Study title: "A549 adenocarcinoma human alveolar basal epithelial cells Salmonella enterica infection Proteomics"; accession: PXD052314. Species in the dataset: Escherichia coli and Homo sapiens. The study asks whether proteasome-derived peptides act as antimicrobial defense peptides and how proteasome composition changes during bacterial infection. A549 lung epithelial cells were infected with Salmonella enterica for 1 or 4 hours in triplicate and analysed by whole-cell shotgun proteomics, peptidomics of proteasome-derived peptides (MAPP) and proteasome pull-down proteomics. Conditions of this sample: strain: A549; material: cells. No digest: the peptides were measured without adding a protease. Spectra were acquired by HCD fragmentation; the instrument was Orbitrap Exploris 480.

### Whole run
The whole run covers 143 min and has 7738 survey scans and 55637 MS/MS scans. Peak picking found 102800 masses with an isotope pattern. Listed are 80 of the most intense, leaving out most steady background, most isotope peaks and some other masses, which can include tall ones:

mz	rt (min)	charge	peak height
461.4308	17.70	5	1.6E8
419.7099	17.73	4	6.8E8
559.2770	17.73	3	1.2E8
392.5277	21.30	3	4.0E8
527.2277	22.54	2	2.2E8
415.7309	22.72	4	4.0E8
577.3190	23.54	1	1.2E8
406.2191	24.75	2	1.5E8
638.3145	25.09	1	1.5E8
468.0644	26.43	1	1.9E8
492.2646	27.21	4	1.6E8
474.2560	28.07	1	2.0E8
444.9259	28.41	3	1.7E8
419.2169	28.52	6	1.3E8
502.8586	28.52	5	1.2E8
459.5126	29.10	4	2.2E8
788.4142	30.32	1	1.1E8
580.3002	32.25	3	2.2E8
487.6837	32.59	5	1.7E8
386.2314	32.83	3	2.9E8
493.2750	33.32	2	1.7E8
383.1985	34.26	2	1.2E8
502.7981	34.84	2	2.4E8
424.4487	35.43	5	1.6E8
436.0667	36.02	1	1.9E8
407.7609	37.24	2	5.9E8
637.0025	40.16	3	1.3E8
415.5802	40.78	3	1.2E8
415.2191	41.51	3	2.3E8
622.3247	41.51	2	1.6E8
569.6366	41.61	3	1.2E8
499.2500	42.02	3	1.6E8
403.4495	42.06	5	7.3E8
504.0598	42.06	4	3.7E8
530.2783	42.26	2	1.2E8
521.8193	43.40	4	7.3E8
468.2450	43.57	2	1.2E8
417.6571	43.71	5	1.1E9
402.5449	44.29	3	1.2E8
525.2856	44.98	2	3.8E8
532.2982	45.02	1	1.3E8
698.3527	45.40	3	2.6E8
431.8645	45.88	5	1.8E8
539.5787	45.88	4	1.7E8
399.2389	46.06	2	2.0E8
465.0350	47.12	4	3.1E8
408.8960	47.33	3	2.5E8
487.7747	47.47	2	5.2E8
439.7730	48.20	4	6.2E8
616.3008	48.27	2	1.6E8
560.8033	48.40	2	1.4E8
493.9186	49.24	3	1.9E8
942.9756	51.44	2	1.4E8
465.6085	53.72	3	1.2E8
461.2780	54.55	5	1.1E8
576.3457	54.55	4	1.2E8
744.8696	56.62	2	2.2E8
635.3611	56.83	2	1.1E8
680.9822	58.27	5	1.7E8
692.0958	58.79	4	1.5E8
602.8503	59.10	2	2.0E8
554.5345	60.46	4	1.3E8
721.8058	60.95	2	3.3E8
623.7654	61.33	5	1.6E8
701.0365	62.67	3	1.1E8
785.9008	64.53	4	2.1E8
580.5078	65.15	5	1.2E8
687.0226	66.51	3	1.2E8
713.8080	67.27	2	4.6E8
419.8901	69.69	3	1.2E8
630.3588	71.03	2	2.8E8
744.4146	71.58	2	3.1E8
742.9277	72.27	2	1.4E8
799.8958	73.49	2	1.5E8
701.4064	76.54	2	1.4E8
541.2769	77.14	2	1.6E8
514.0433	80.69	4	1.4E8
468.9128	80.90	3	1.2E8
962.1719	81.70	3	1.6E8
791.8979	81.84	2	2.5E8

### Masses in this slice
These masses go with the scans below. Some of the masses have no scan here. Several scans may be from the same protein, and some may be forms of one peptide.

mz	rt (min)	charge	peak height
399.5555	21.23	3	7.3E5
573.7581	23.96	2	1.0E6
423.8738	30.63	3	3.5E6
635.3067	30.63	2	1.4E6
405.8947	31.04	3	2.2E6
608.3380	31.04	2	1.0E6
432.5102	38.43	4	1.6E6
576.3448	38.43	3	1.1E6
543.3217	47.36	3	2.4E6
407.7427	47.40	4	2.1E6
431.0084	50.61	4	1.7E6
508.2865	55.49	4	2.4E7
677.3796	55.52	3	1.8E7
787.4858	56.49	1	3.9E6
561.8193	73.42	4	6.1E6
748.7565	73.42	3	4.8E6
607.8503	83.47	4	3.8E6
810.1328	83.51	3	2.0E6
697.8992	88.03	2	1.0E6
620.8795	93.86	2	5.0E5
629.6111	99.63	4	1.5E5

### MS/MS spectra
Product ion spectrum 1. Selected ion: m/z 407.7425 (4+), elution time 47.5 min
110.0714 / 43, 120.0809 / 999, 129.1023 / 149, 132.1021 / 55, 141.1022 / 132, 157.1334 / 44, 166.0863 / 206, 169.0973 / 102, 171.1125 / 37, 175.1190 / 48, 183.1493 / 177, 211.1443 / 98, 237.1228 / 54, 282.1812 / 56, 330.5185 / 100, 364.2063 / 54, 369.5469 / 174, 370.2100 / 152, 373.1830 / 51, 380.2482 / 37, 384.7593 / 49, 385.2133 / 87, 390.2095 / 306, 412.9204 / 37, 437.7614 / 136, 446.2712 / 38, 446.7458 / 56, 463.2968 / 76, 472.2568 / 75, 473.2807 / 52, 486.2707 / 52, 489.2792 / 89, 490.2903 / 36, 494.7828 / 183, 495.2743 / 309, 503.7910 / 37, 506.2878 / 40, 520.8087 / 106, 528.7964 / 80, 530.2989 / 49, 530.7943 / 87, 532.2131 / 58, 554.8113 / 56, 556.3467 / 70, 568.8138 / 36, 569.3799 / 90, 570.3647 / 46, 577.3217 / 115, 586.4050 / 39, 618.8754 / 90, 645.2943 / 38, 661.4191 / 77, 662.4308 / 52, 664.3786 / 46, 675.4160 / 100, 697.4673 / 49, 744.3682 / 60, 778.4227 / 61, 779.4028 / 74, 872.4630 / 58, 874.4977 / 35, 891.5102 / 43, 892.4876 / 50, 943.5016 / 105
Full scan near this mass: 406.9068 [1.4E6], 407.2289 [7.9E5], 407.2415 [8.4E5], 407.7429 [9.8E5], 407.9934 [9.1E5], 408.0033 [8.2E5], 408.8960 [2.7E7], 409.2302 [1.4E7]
Fragment ions: {"y1": 175.1190, "y3": 390.2095, "y4": 489.2792, "y9^2": 530.2989, "b5": 569.3799, "b6": 697.4673, "b8^2": 463.2968, "b9^2": 520.8087, "y3-NH3": 373.1830, "y4-NH3": 472.2568, "b2-NH3^2": 120.0809}
Best match: VRSILKIDDVVNTR (prob. 0.99)
From: T-complex protein 1 subunit delta (CCT4, P50991)

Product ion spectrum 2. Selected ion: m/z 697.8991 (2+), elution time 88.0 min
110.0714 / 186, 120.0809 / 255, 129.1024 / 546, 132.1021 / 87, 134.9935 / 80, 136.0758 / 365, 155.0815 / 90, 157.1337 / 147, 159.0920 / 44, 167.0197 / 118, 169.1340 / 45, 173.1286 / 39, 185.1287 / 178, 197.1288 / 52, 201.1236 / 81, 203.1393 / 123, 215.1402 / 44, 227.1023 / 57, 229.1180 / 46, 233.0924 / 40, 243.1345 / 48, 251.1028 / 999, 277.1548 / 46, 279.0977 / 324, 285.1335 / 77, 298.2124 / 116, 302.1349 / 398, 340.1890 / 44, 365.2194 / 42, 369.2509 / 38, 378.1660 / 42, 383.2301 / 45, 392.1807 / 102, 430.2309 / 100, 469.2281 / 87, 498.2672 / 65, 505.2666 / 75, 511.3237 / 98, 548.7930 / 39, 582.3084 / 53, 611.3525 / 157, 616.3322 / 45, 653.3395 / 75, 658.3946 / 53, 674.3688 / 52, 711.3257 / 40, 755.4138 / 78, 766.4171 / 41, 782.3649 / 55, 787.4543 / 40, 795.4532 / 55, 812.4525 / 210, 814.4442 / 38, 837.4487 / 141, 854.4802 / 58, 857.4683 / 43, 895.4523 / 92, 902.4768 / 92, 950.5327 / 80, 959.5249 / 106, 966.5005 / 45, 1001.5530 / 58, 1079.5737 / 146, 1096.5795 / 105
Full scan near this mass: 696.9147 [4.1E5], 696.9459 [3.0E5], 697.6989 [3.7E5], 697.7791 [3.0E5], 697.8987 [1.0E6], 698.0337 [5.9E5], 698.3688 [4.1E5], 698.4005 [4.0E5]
Fragment ions: {"y1": 132.1021, "y2": 203.1393, "b2": 185.1287, "b3": 298.2124, "b4": 369.2509, "b8": 611.3525, "b10": 837.4487, "b11": 950.5327, "b12": 1079.5737, "a2": 157.1337}
Best match: ALIAGGGAPEIELAL (prob. 0.99)
From: T-complex protein 1 subunit delta (CCT4, P50991)
Probable second peptide in the scan: DYVDLYLIHFPVSVKPGE (3+, m/z 697.70): b2 279.0977, y3 302.1349, b3 378.1660, y4 430.2309, y6 616.3322, y8 812.4525, y9 959.5249, y10 1096.5795

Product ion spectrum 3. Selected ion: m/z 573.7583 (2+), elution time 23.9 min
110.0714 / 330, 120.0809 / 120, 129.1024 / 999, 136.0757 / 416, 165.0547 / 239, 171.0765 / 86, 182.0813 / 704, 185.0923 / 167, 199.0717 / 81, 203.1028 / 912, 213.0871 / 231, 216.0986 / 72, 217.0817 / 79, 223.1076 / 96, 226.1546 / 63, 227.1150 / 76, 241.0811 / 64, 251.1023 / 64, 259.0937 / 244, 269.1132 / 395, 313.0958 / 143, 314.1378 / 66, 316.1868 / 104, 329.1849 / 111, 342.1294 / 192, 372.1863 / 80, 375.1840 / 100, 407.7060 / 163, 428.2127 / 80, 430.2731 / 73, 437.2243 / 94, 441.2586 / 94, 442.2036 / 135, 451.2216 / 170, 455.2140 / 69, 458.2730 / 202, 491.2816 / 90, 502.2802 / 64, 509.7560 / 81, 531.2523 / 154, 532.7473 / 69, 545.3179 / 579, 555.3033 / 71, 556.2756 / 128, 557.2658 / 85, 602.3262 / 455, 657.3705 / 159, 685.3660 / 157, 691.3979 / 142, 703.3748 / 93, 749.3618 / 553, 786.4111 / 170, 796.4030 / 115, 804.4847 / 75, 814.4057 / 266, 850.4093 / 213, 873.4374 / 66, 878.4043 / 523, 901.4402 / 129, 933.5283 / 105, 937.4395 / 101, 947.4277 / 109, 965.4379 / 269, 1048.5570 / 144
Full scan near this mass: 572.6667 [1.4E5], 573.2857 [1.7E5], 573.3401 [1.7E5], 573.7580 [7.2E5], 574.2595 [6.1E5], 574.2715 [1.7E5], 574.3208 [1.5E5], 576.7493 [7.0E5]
Fragment ions: {"y1": 182.0813, "y2": 269.1132, "b4": 458.2730, "b6": 602.3262, "b7": 749.3618, "b7^2": 375.1840, "b8": 878.4043, "b9": 965.4379, "y2-H2O": 251.1023, "b2-NH3": 227.1150, "b7-CH4SO": 685.3660, "b8-CH4SO": 814.4057, "b9-CH4SO": 901.4402, "b9-H2O": 947.4277, "a8": 850.4093, "a9": 937.4395, "immonium Y": 136.0757}
Best match: SRTLSGM[Oxidation]ESY (prob. 0.99)
From: T-complex protein 1 subunit delta (CCT4, P50991)

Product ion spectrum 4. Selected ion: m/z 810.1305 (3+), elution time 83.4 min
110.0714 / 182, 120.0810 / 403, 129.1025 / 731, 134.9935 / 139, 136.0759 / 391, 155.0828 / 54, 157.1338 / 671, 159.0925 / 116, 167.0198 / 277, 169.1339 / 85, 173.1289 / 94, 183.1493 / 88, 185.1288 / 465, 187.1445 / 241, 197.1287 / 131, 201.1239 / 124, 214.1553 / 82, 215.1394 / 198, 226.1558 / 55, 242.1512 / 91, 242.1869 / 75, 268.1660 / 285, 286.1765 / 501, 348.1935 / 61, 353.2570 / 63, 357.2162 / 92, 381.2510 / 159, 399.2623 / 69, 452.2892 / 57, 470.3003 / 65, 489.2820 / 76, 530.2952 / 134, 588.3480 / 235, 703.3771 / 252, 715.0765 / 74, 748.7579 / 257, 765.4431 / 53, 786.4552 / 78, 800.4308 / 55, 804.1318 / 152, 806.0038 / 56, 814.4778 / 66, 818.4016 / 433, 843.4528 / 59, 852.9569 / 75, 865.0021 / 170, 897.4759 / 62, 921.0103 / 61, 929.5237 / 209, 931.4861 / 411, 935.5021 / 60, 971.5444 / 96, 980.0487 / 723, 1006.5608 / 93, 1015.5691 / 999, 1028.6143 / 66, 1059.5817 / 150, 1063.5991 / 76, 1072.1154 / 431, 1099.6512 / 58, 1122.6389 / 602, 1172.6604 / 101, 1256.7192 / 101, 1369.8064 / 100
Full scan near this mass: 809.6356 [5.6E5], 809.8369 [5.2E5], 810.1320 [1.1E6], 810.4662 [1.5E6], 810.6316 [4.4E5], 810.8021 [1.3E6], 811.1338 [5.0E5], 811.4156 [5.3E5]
Against scan 1, the neutral mass is about 800.43 Da heavier. Recurring here: scan 1's y4 and y9^2. Shifted by that mass: scan 1's b5 to 1369.8064 (b13 here).
Fragment ions: {"y4": 489.2820, "y5": 588.3480, "y6": 703.3771, "y7": 818.4016, "y8": 931.4861, "y9": 1059.5817, "y9^2": 530.2952, "y10": 1172.6604, "y14^2": 814.4778, "y15^2": 865.0021, "y16^2": 929.5237, "y17^2": 980.0487, "y18^2": 1015.5691, "y19^2": 1072.1154, "y19^3": 715.0765, "y20^2": 1122.6389, "y20^3": 748.7579, "y21^3": 786.4552, "b2": 185.1288, "b3": 286.1765, "b4": 399.2623, "b5": 470.3003, "b12": 1256.7192, "b13": 1369.8064, "b15^2": 806.0038, "y17-NH3^2": 971.5444, "y18-H2O^2": 1006.5608, "y19-NH3^2": 1063.5991, "b3-H2O": 268.1660, "b4-H2O": 381.2510, "b5-H2O": 452.2892, "a2": 157.1338, "parent-H2O^3": 804.1318, "int. TV-CO": 173.1289, "int. LT-CO": 187.1445, "int. LT-H2O": 197.1287, "int. TV": 201.1239, "int. LT": 215.1394, "int. LK": 242.1869, "int. KID": 357.2162}
Best match: ALTLATETVRSILKIDDVVNTR (prob. 0.99)
From: T-complex protein 1 subunit delta (CCT4, P50991)

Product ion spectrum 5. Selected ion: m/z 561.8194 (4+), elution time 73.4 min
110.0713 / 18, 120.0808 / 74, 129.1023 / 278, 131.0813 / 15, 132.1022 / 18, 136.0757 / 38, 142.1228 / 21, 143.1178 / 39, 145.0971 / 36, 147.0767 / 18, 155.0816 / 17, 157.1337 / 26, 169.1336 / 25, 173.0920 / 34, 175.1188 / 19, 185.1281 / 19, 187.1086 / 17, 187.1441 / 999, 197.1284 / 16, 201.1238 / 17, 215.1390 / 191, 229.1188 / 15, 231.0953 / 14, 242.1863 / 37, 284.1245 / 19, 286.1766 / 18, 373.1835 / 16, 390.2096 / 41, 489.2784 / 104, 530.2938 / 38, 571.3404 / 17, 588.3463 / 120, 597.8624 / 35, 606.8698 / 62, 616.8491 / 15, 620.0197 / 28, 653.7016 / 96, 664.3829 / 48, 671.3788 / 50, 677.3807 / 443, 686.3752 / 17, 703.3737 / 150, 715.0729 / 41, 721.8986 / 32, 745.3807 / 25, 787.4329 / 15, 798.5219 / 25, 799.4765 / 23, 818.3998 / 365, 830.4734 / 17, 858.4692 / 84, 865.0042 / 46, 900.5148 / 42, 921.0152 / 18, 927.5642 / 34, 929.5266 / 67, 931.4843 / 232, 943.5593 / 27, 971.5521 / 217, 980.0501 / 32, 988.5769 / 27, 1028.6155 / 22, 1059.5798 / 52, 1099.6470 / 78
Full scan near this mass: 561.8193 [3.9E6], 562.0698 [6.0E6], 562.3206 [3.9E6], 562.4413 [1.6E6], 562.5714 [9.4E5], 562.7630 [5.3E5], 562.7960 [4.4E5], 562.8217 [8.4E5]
Relative to scan 4, the neutral mass is about 184.12 Da lighter. Shared peaks include scan 4's y7, y8, y9, y9^2, y15^2, y16^2, y17^2 and y19^3. Moved by the same mass: scan 4's b4 to 215.1390 (b2 here), b5 to 286.1766 (b3 here).
Fragment ions: {"y1": 175.1188, "y3": 390.2096, "y4": 489.2784, "y5": 588.3463, "y6": 703.3737, "y7": 818.3998, "y8": 931.4843, "y9": 1059.5798, "y9^2": 530.2938, "y15^2": 865.0042, "y16^2": 929.5266, "y16^3": 620.0197, "y17^2": 980.0501, "y17^3": 653.7016, "y18^3": 677.3807, "y19^3": 715.0729, "b2": 215.1390, "b3": 286.1766, "y3-NH3": 373.1835, "y16-NH3^2": 921.0152, "b2-H2O": 197.1284, "a2": 187.1441, "int. AT-CO": 145.0971, "int. AT-H2O": 155.0816, "int. LA-CO": 157.1337, "int. AT": 173.0920, "int. LA": 185.1281, "int. TV": 201.1238, "int. ID": 229.1188, "int. TE": 231.0953, "int. LK": 242.1863}
Best match: TLATETVRSILKIDDVVNTR (prob. 0.99)
From: T-complex protein 1 subunit delta (CCT4, P50991)

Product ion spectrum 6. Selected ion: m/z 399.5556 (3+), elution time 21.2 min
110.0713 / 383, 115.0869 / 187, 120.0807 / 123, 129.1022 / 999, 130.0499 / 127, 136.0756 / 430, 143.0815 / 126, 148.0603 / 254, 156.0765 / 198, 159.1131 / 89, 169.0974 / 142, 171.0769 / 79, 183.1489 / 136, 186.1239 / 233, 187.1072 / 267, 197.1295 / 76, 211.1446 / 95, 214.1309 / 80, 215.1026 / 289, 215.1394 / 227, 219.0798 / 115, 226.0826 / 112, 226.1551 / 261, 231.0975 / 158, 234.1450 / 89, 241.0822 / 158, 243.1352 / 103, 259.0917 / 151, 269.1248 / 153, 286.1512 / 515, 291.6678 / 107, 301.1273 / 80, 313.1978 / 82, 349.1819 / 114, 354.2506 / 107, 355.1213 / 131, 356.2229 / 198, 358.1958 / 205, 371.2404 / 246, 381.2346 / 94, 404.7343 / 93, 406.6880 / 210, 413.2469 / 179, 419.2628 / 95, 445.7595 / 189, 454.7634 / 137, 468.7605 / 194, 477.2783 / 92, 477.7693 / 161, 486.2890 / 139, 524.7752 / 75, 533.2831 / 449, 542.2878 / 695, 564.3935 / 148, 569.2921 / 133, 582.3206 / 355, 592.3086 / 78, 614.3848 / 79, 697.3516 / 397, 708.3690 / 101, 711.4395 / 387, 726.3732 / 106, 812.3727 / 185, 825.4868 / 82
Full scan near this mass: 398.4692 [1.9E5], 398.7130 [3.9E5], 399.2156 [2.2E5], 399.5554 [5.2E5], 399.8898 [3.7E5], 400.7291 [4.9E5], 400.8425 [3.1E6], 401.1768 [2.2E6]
Fragment ions: {"y1": 148.0603, "y3": 358.1958, "y4": 486.2890, "y5": 614.3848, "y6": 711.4395, "y6^2": 356.2229, "y7": 825.4868, "y7^2": 413.2469, "y8^2": 477.7693, "y9^2": 542.2878, "b2": 243.1352, "b8^2": 468.7605, "y1-H2O": 130.0499, "y7-NH3^2": 404.7343, "y9-H2O^2": 533.2831, "a2": 215.1394, "int. PKK": 354.2506}
Best match: LEENPKKPIE (prob. 0.99)
From: Phosducin-like protein 3 (PDCL3, Q9H2J4)

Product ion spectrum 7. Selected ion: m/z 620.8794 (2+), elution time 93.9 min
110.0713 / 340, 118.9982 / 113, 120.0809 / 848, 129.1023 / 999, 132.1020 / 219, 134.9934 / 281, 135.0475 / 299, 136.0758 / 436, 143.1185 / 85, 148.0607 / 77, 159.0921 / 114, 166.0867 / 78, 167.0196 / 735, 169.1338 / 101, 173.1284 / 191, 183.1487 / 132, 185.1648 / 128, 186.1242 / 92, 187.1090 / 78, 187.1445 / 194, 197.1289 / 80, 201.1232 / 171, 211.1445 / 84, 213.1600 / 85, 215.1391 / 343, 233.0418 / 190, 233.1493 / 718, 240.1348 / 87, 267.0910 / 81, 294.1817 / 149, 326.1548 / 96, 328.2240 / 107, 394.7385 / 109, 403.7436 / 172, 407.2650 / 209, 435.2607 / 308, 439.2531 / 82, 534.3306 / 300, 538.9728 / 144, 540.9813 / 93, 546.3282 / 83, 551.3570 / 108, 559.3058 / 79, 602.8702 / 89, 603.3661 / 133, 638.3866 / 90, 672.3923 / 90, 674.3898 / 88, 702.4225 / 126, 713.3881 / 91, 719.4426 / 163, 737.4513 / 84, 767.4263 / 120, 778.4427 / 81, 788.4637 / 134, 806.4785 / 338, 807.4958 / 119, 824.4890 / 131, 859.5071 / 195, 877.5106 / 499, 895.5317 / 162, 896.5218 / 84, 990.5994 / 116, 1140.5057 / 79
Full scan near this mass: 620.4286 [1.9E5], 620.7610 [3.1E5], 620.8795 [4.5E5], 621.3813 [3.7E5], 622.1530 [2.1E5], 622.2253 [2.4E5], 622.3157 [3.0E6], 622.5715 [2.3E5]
Fragment ions: {"y1": 132.1020, "y2": 233.1493, "y6": 603.3661, "b5": 551.3570, "b6": 638.3866, "b7": 737.4513, "b8": 824.4890, "b9": 895.5317, "y2-H2O": 215.1391, "y3-H2O": 328.2240, "y7-H2O": 672.3923, "b4-NH3": 435.2607, "b5-NH3": 534.3306, "b7-H2O": 719.4426, "b8-H2O": 806.4785, "b9-H2O": 877.5106, "b10-H2O": 990.5994}
Best match: QPLLVSVSALTL (prob. 0.99)
From: T-complex protein 1 subunit delta (CCT4, P50991)

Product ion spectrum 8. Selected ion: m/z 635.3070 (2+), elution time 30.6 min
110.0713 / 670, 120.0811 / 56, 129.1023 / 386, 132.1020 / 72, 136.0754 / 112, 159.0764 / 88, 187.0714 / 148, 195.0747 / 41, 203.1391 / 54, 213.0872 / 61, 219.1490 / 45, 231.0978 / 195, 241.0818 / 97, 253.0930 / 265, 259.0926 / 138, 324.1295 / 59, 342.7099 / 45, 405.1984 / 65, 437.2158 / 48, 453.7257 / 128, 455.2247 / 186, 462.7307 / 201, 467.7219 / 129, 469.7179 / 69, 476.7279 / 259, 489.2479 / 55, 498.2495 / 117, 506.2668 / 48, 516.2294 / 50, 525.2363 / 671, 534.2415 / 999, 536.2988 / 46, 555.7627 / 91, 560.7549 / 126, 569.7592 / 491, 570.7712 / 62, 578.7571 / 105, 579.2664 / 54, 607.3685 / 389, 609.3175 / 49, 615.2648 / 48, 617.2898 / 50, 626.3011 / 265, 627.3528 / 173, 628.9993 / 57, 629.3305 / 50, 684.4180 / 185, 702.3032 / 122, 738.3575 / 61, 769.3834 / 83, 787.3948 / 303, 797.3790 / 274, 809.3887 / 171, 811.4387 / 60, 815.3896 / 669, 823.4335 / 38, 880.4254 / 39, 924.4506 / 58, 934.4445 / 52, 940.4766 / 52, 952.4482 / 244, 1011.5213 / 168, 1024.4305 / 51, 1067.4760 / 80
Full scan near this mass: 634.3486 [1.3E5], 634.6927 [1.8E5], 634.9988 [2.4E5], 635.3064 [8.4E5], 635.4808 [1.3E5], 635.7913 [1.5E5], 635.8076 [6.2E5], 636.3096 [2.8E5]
Fragment ions: {"y1": 132.1020, "y2": 203.1391, "y4": 455.2247, "y7": 811.4387, "y8": 940.4766, "y9": 1011.5213, "y9^2": 506.2668, "b2": 259.0926, "b6": 702.3032, "b7": 815.3896, "b8": 952.4482, "b8^2": 476.7279, "b9": 1067.4760, "b9^2": 534.2415, "b10^2": 569.7592, "y4-H2O": 437.2158, "b2-H2O": 241.0818, "b7-H2O": 797.3790, "b8-H2O": 934.4445, "b8-H2O^2": 467.7219, "b9-H2O^2": 525.2363, "b10-H2O^2": 560.7549, "a2": 231.0978, "a7": 787.3948, "a8": 924.4506, "parent-H2O^2": 626.3011, "int. DA-CO": 159.0764, "int. DA": 187.0714, "int. HD": 253.0930, "int. HDA": 324.1295, "immonium H": 110.0713}
Best match: EEAERSIHDAL (prob. 0.99)
From: T-complex protein 1 subunit delta (CCT4, P50991)

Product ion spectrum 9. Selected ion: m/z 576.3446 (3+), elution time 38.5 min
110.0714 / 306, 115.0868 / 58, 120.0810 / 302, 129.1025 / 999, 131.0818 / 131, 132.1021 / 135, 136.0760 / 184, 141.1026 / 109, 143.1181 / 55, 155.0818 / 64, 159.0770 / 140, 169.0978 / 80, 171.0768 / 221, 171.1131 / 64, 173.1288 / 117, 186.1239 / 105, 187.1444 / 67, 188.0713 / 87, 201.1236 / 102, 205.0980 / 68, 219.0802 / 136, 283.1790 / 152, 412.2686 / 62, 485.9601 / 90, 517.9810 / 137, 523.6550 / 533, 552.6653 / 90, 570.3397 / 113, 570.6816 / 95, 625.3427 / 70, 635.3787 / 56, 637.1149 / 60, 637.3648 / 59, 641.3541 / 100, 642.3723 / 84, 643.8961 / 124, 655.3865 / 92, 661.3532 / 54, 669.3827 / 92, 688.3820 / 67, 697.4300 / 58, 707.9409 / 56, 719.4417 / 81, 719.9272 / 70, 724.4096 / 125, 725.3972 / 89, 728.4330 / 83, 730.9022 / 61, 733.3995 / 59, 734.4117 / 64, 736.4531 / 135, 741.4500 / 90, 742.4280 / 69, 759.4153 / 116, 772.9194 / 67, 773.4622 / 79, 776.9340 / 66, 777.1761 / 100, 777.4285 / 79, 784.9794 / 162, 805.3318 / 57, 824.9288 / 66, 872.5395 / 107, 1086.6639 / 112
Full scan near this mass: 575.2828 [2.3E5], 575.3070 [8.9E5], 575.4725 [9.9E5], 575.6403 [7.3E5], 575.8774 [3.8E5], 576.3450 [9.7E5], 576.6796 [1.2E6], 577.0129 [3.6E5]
Fragment ions: {"y1": 132.1021, "y7": 773.4622, "y8": 872.5395, "y10": 1086.6639, "y12^2": 643.8961, "y13^2": 707.9409, "y14^2": 736.4531, "y15^2": 784.9794, "y15^3": 523.6550, "y16^3": 552.6653, "b2": 159.0770, "b7": 641.3541, "b15^2": 734.4117, "y12-NH3^2": 635.3787, "a2": 131.0818, "parent-H2O^3": 570.3397, "int. PGK": 283.1790, "int. VVRG": 412.2686}
Best match: ASPGKTVTIVVRGSNKL (prob. 0.99)
From: T-complex protein 1 subunit delta (CCT4, P50991)

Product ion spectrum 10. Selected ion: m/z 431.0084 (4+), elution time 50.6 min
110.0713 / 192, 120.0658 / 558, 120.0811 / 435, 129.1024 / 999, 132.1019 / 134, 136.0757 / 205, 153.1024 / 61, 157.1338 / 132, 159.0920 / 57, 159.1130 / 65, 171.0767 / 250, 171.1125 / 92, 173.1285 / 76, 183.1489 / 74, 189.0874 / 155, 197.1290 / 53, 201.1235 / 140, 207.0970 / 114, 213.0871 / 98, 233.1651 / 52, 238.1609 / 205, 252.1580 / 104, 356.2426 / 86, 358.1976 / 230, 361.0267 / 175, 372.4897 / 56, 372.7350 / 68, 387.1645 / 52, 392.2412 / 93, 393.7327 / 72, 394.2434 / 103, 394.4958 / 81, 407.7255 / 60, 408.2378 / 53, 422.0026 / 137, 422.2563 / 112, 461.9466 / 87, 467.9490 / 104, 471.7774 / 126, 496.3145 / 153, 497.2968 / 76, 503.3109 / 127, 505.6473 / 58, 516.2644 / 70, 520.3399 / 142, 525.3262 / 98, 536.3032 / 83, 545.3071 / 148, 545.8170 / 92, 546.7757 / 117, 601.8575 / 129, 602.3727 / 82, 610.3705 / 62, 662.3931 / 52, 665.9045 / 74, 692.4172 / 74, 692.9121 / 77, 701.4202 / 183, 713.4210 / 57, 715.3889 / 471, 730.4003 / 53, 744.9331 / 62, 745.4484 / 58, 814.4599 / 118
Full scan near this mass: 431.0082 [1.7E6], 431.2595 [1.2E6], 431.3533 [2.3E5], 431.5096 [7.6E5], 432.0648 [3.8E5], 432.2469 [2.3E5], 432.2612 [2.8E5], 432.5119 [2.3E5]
Fragment ions: {"y1": 120.0658, "y2": 207.0970, "b3": 356.2426, "b4": 503.3109, "b4^2": 252.1580, "b6": 715.3889, "b6^2": 358.1976, "b7": 814.4599, "b7^2": 407.7255, "b8^2": 471.7774, "b9^2": 545.3071, "b10^2": 601.8575, "b11^2": 665.9045, "b12^2": 701.4202, "b12^3": 467.9490, "b13^3": 505.6473, "y2-H2O": 189.0874, "b9-H2O^2": 536.3032, "b12-H2O^2": 692.4172, "b12-NH3^2": 692.9121, "int. IS-CO": 173.1285, "int. IS": 201.1235, "int. PD": 213.0871, "immonium F": 120.0811}
Best match: ARKFPDVKFIKAIST (prob. 0.99)
From: Phosducin-like protein 3 (PDCL3, Q9H2J4)

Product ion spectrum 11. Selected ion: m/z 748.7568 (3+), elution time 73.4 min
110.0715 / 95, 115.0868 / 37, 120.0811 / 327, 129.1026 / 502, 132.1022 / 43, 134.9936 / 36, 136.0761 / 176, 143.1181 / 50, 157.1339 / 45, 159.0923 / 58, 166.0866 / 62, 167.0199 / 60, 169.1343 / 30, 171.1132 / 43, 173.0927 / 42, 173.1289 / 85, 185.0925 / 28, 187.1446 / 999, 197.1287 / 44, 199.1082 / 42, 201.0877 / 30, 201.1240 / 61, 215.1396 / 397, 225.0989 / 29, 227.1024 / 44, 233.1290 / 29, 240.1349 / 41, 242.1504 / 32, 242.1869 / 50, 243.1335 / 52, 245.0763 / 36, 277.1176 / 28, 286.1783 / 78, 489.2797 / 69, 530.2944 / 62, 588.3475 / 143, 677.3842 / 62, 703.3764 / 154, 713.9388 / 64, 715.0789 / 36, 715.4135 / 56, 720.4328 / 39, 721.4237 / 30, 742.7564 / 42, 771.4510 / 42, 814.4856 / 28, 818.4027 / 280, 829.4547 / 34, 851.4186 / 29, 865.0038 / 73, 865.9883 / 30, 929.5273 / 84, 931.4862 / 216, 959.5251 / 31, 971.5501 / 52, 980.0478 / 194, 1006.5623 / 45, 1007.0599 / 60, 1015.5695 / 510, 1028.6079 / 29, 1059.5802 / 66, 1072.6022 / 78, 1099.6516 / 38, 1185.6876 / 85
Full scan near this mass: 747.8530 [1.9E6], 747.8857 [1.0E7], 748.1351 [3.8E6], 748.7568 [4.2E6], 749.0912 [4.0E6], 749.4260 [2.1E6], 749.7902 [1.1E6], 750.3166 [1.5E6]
Same neutral mass as scan 5, at another charge and at about the same time. Shared peaks include that scan's y8, y9, y9^2, y15^2, y16^2, y17^2, y18^3 and y19^3.
Fragment ions: {"y4": 489.2797, "y5": 588.3475, "y6": 703.3764, "y7": 818.4027, "y8": 931.4862, "y9": 1059.5802, "y9^2": 530.2944, "y14^2": 814.4856, "y15^2": 865.0038, "y16^2": 929.5273, "y17^2": 980.0478, "y18^2": 1015.5695, "y18^3": 677.3842, "y19^3": 715.0789, "b2": 215.1396, "b3": 286.1783, "b9": 959.5251, "b10": 1072.6022, "b11": 1185.6876, "b13^2": 713.9388, "b14^2": 771.4510, "y18-H2O^2": 1006.5623, "y18-NH3^2": 1007.0599, "b2-H2O": 197.1287, "a2": 187.1446, "parent-H2O^3": 742.7564, "int. AT": 173.0927, "int. TV-CO": 173.1289, "int. TV": 201.1240, "int. LK": 242.1869, "y19^3 13C": 715.4135}
Best match: TLATETVRSILKIDDVVNTR (prob. 0.99)
From: T-complex protein 1 subunit delta (CCT4, P50991)

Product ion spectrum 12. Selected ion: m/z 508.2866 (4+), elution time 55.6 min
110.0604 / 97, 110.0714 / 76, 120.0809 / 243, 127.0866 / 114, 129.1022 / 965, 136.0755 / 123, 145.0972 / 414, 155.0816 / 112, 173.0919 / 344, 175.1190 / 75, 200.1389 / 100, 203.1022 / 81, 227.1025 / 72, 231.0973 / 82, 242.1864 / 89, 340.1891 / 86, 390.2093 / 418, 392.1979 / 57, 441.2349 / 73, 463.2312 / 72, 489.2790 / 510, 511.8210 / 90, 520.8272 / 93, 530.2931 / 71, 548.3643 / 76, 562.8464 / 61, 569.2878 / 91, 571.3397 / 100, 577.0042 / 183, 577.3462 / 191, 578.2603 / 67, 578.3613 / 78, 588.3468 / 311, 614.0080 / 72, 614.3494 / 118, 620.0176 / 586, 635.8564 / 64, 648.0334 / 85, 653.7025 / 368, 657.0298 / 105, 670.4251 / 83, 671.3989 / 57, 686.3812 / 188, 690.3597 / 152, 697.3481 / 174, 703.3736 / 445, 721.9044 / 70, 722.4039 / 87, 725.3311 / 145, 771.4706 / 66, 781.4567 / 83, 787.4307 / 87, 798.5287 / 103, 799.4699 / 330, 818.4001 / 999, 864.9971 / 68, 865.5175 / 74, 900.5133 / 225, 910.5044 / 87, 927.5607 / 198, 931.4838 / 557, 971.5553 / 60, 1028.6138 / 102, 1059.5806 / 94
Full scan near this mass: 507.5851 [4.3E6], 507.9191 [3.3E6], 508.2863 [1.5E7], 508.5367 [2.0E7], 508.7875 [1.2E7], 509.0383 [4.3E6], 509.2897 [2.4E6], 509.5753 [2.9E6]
Against scan 5, the neutral mass is about 214.13 Da lighter. The peaks in common include that scan's y6, y7, y8, y9, y9^2, y15^2, y16^3 and y17^3.
Fragment ions: {"y1": 175.1190, "y3": 390.2093, "y4": 489.2790, "y5": 588.3468, "y6": 703.3736, "y7": 818.4001, "y8": 931.4838, "y9": 1059.5806, "y9^2": 530.2931, "y15^2": 864.9971, "y15^3": 577.0042, "y16^3": 620.0176, "y17^3": 653.7025, "b2": 173.0919, "b9": 971.5553, "b2-H2O": 155.0816, "a2": 145.0972, "int. TE-CO": 203.1022, "int. TE": 231.0973, "int. LK": 242.1864}
Best match: ATETVRSILKIDDVVNTR (prob. 0.99)
From: T-complex protein 1 subunit delta (CCT4, P50991)
Probable second peptide in the scan: PELTQQVFDAKNM (3+, m/z 507.58): b2 227.1025, b3 340.1891, y3 392.1979, b4 441.2349, y4 463.2312, y5 578.2603, b6 697.3481, y6 725.3311

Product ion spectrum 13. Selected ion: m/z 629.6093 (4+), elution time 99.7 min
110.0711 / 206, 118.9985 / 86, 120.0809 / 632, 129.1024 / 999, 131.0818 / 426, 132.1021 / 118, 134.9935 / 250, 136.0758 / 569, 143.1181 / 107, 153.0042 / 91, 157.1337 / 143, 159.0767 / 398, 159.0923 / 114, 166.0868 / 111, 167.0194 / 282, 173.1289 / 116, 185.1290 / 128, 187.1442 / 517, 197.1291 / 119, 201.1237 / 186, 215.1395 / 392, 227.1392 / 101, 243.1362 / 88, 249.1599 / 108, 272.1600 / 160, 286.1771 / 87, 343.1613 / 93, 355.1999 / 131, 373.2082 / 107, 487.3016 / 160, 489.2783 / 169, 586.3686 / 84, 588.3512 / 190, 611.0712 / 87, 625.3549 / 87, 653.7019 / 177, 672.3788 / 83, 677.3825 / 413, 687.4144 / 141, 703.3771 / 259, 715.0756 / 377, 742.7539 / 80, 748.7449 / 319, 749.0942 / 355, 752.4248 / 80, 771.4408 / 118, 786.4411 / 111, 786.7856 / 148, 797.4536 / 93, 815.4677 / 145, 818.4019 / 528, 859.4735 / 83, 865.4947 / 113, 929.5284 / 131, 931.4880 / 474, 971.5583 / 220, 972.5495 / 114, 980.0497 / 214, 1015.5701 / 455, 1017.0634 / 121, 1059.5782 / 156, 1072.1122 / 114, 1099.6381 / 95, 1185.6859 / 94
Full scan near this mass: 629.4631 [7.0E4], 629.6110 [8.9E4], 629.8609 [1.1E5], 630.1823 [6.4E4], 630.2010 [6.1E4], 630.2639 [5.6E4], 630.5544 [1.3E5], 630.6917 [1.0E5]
Against scan 4, the neutral mass is about 87.04 Da heavier. The peaks in common include that scan's y8, y9, y16^2, y17^2, y18^2, y19^2, y19^3 and y21^3. Shifted by that mass: scan 4's b2 to 272.1600 (b3 here), b3 to 373.2082 (b4 here).
Fragment ions: {"y4": 489.2783, "y5": 588.3512, "y6": 703.3771, "y7": 818.4019, "y8": 931.4880, "y9": 1059.5782, "y16^2": 929.5284, "y17^2": 980.0497, "y17^3": 653.7019, "y18^2": 1015.5701, "y18^3": 677.3825, "y19^2": 1072.1122, "y19^3": 715.0756, "y21^3": 786.4411, "b2": 159.0767, "b3": 272.1600, "b4": 373.2082, "b13^2": 672.3788, "b4-H2O": 355.1999, "a2": 131.0818, "parent-NH3^4": 625.3549, "int. AL-CO": 157.1337, "int. TV-CO": 173.1289, "int. AL": 185.1290, "int. LT-CO": 187.1442, "int. LT-H2O": 197.1291, "int. TV": 201.1237, "int. LT": 215.1395, "int. ALT": 286.1771}
Best match: SALTLATETVRSILKIDDVVNTR (prob. 0.99)
From: T-complex protein 1 subunit delta (CCT4, P50991)

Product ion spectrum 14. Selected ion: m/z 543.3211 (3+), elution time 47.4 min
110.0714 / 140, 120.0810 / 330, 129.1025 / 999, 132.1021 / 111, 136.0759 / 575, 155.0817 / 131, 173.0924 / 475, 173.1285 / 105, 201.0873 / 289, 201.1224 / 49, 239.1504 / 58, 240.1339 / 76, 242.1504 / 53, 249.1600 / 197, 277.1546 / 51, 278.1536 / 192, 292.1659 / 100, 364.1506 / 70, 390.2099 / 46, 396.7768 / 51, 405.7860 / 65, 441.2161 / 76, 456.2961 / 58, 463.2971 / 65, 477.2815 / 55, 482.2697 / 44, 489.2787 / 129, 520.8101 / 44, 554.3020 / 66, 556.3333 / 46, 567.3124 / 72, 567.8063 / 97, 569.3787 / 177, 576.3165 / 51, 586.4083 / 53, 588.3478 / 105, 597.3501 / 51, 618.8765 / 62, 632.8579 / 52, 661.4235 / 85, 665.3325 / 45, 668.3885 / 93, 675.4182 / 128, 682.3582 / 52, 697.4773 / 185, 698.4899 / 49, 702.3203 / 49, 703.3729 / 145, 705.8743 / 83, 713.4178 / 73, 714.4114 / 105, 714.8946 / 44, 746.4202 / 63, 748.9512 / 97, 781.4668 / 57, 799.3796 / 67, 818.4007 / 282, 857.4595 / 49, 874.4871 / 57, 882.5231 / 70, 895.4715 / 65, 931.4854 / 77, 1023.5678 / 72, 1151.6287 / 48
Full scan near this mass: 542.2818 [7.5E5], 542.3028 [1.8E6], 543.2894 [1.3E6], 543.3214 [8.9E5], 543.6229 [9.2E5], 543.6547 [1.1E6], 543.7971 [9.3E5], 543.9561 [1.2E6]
Same neutral mass as scan 1, in a different charge state and at about the same time. Shared peaks include that scan's b5, b6, b8^2, b9^2, y3 and y4.
Fragment ions: {"y3": 390.2099, "y4": 489.2787, "y5": 588.3478, "y6": 703.3729, "y7": 818.4007, "y8": 931.4854, "b4": 456.2961, "b5": 569.3787, "b6": 697.4773, "b7^2": 405.7860, "b8^2": 463.2971, "b9^2": 520.8101, "b2-NH3": 239.1504, "b2-NH3^2": 120.0810, "b7-H2O^2": 396.7768, "b12-NH3^2": 668.3885}
Best match: VRSILKIDDVVNTR (prob. 0.99)
From: T-complex protein 1 subunit delta (CCT4, P50991)
Probable second peptide in the scan: AEYIQKNVQLYKM (3+, m/z 543.29): b2 201.0873, y2 278.1536, b3 364.1506, y3 441.2161, y4 554.3020, y5 682.3582, y7 895.4715, y8 1023.5678, y9 1151.6287

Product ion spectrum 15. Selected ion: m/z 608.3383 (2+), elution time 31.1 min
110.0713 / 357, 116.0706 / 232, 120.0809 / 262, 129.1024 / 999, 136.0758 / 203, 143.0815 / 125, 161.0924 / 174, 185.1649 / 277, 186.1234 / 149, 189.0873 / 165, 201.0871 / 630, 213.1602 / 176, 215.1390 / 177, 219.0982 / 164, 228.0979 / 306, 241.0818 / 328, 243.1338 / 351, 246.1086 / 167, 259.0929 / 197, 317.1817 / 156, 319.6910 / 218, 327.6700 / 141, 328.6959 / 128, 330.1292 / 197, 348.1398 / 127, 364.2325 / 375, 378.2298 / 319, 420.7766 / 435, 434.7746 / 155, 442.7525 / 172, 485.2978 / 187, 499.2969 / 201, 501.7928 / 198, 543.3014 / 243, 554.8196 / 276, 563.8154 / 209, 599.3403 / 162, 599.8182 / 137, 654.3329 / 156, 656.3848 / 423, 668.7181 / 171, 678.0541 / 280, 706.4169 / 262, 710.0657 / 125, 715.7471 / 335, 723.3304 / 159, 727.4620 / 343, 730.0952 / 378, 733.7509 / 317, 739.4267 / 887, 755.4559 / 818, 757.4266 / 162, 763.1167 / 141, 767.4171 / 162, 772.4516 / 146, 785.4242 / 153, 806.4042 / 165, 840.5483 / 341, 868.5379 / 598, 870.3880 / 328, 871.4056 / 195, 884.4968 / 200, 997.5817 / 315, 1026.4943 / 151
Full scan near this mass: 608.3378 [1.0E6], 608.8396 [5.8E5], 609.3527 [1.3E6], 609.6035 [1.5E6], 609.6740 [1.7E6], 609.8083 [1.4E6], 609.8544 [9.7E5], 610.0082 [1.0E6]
Fragment ions: {"y2": 219.0982, "y3": 348.1398, "b5": 543.3014, "b6": 656.3848, "b6^2": 328.6959, "b7": 755.4559, "b7^2": 378.2298, "b8": 868.5379, "b8^2": 434.7746, "b9": 997.5817, "b9^2": 499.2969, "b10^2": 563.8154, "y2-H2O": 201.0871, "y3-H2O": 330.1292, "b6-H2O^2": 319.6910, "a7": 727.4620, "a8": 840.5483, "parent-H2O^2": 599.3403}
Best match: RGSNKLVIEEA (prob. 0.99)
From: T-complex protein 1 subunit delta (CCT4, P50991)

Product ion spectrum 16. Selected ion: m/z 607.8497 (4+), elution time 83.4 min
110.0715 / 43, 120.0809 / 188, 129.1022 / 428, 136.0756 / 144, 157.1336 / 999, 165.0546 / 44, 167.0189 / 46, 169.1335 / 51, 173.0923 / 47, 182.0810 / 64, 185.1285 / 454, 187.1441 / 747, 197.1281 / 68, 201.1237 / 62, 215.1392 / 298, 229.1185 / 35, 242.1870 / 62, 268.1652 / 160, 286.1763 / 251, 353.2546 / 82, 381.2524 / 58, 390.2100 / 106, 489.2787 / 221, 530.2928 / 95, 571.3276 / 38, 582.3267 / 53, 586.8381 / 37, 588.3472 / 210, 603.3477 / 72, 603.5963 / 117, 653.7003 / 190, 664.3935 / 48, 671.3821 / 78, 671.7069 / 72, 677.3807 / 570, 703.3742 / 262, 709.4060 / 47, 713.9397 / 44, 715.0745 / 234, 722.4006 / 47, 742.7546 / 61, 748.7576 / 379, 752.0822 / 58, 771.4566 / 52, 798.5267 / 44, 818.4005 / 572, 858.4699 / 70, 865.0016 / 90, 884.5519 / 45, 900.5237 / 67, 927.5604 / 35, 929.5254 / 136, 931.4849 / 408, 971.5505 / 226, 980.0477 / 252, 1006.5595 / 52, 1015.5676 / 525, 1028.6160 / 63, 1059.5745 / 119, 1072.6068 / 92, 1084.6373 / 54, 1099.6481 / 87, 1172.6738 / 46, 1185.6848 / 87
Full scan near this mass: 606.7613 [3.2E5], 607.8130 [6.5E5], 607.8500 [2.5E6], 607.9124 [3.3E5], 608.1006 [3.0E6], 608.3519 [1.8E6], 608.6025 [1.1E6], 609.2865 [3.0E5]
The same neutral mass as scan 4, at another charge and at about the same time. The peaks in common include scan 4's y9^2, y10, y15^2, y16^2, y17^2, y18^2, y19^3 and y20^3.
Fragment ions: {"y3": 390.2100, "y4": 489.2787, "y5": 588.3472, "y6": 703.3742, "y7": 818.4005, "y8": 931.4849, "y9": 1059.5745, "y9^2": 530.2928, "y10": 1172.6738, "y10^2": 586.8381, "y15^2": 865.0016, "y16^2": 929.5254, "y17^2": 980.0477, "y17^3": 653.7003, "y18^2": 1015.5676, "y18^3": 677.3807, "y19^3": 715.0745, "y20^3": 748.7576, "b2": 185.1285, "b3": 286.1763, "y18-H2O^2": 1006.5595, "b3-H2O": 268.1652, "b4-H2O": 381.2524, "a2": 157.1336, "parent-H2O^4": 603.3477, "parent-NH3^4": 603.5963, "int. AT": 173.0923, "int. LT-CO": 187.1441, "int. LT-H2O": 197.1281, "int. TV": 201.1237, "int. LT": 215.1392, "int. ID": 229.1185, "int. LK": 242.1870}
Best match: ALTLATETVRSILKIDDVVNTR (prob. 0.99)
From: T-complex protein 1 subunit delta (CCT4, P50991)

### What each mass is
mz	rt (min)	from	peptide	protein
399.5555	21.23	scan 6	LEENPKKPIE	PDCL3
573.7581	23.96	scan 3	SRTLSGM[Oxidation]ESY	CCT4
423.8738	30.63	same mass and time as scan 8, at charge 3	EEAERSIHDAL	CCT4
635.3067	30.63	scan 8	EEAERSIHDAL	CCT4
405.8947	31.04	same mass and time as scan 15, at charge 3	RGSNKLVIEEA	CCT4
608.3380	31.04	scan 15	RGSNKLVIEEA	CCT4
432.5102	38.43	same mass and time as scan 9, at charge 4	ASPGKTVTIVVRGSNKL	CCT4
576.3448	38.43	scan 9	ASPGKTVTIVVRGSNKL	CCT4
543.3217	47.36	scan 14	VRSILKIDDVVNTR	CCT4
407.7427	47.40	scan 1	VRSILKIDDVVNTR	CCT4
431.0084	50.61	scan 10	ARKFPDVKFIKAIST	PDCL3
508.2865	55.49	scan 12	ATETVRSILKIDDVVNTR	CCT4
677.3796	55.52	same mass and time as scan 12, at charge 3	ATETVRSILKIDDVVNTR	CCT4
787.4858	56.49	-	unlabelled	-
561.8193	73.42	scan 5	TLATETVRSILKIDDVVNTR	CCT4
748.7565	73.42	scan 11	TLATETVRSILKIDDVVNTR	CCT4
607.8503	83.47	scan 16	ALTLATETVRSILKIDDVVNTR	CCT4
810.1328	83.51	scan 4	ALTLATETVRSILKIDDVVNTR	CCT4
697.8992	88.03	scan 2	ALIAGGGAPEIELAL	CCT4
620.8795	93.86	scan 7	QPLLVSVSALTL	CCT4
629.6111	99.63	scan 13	SALTLATETVRSILKIDDVVNTR	CCT4

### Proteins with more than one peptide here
- Scans 1, 2, 3, 4, 5, 7, 8, 9, 11, 12, 13, 14, 15 and 16: 11 peptides of T-complex protein 1 subunit delta (CCT4, P50991). These scans cover residues 380-409, 420-434, 440-449 and 510-539 of its 539 residues.
- Scans 6 and 10: 2 peptides of Phosducin-like protein 3 (PDCL3, Q9H2J4). These scans cover residues 138-152 and 208-217 of its 239 residues.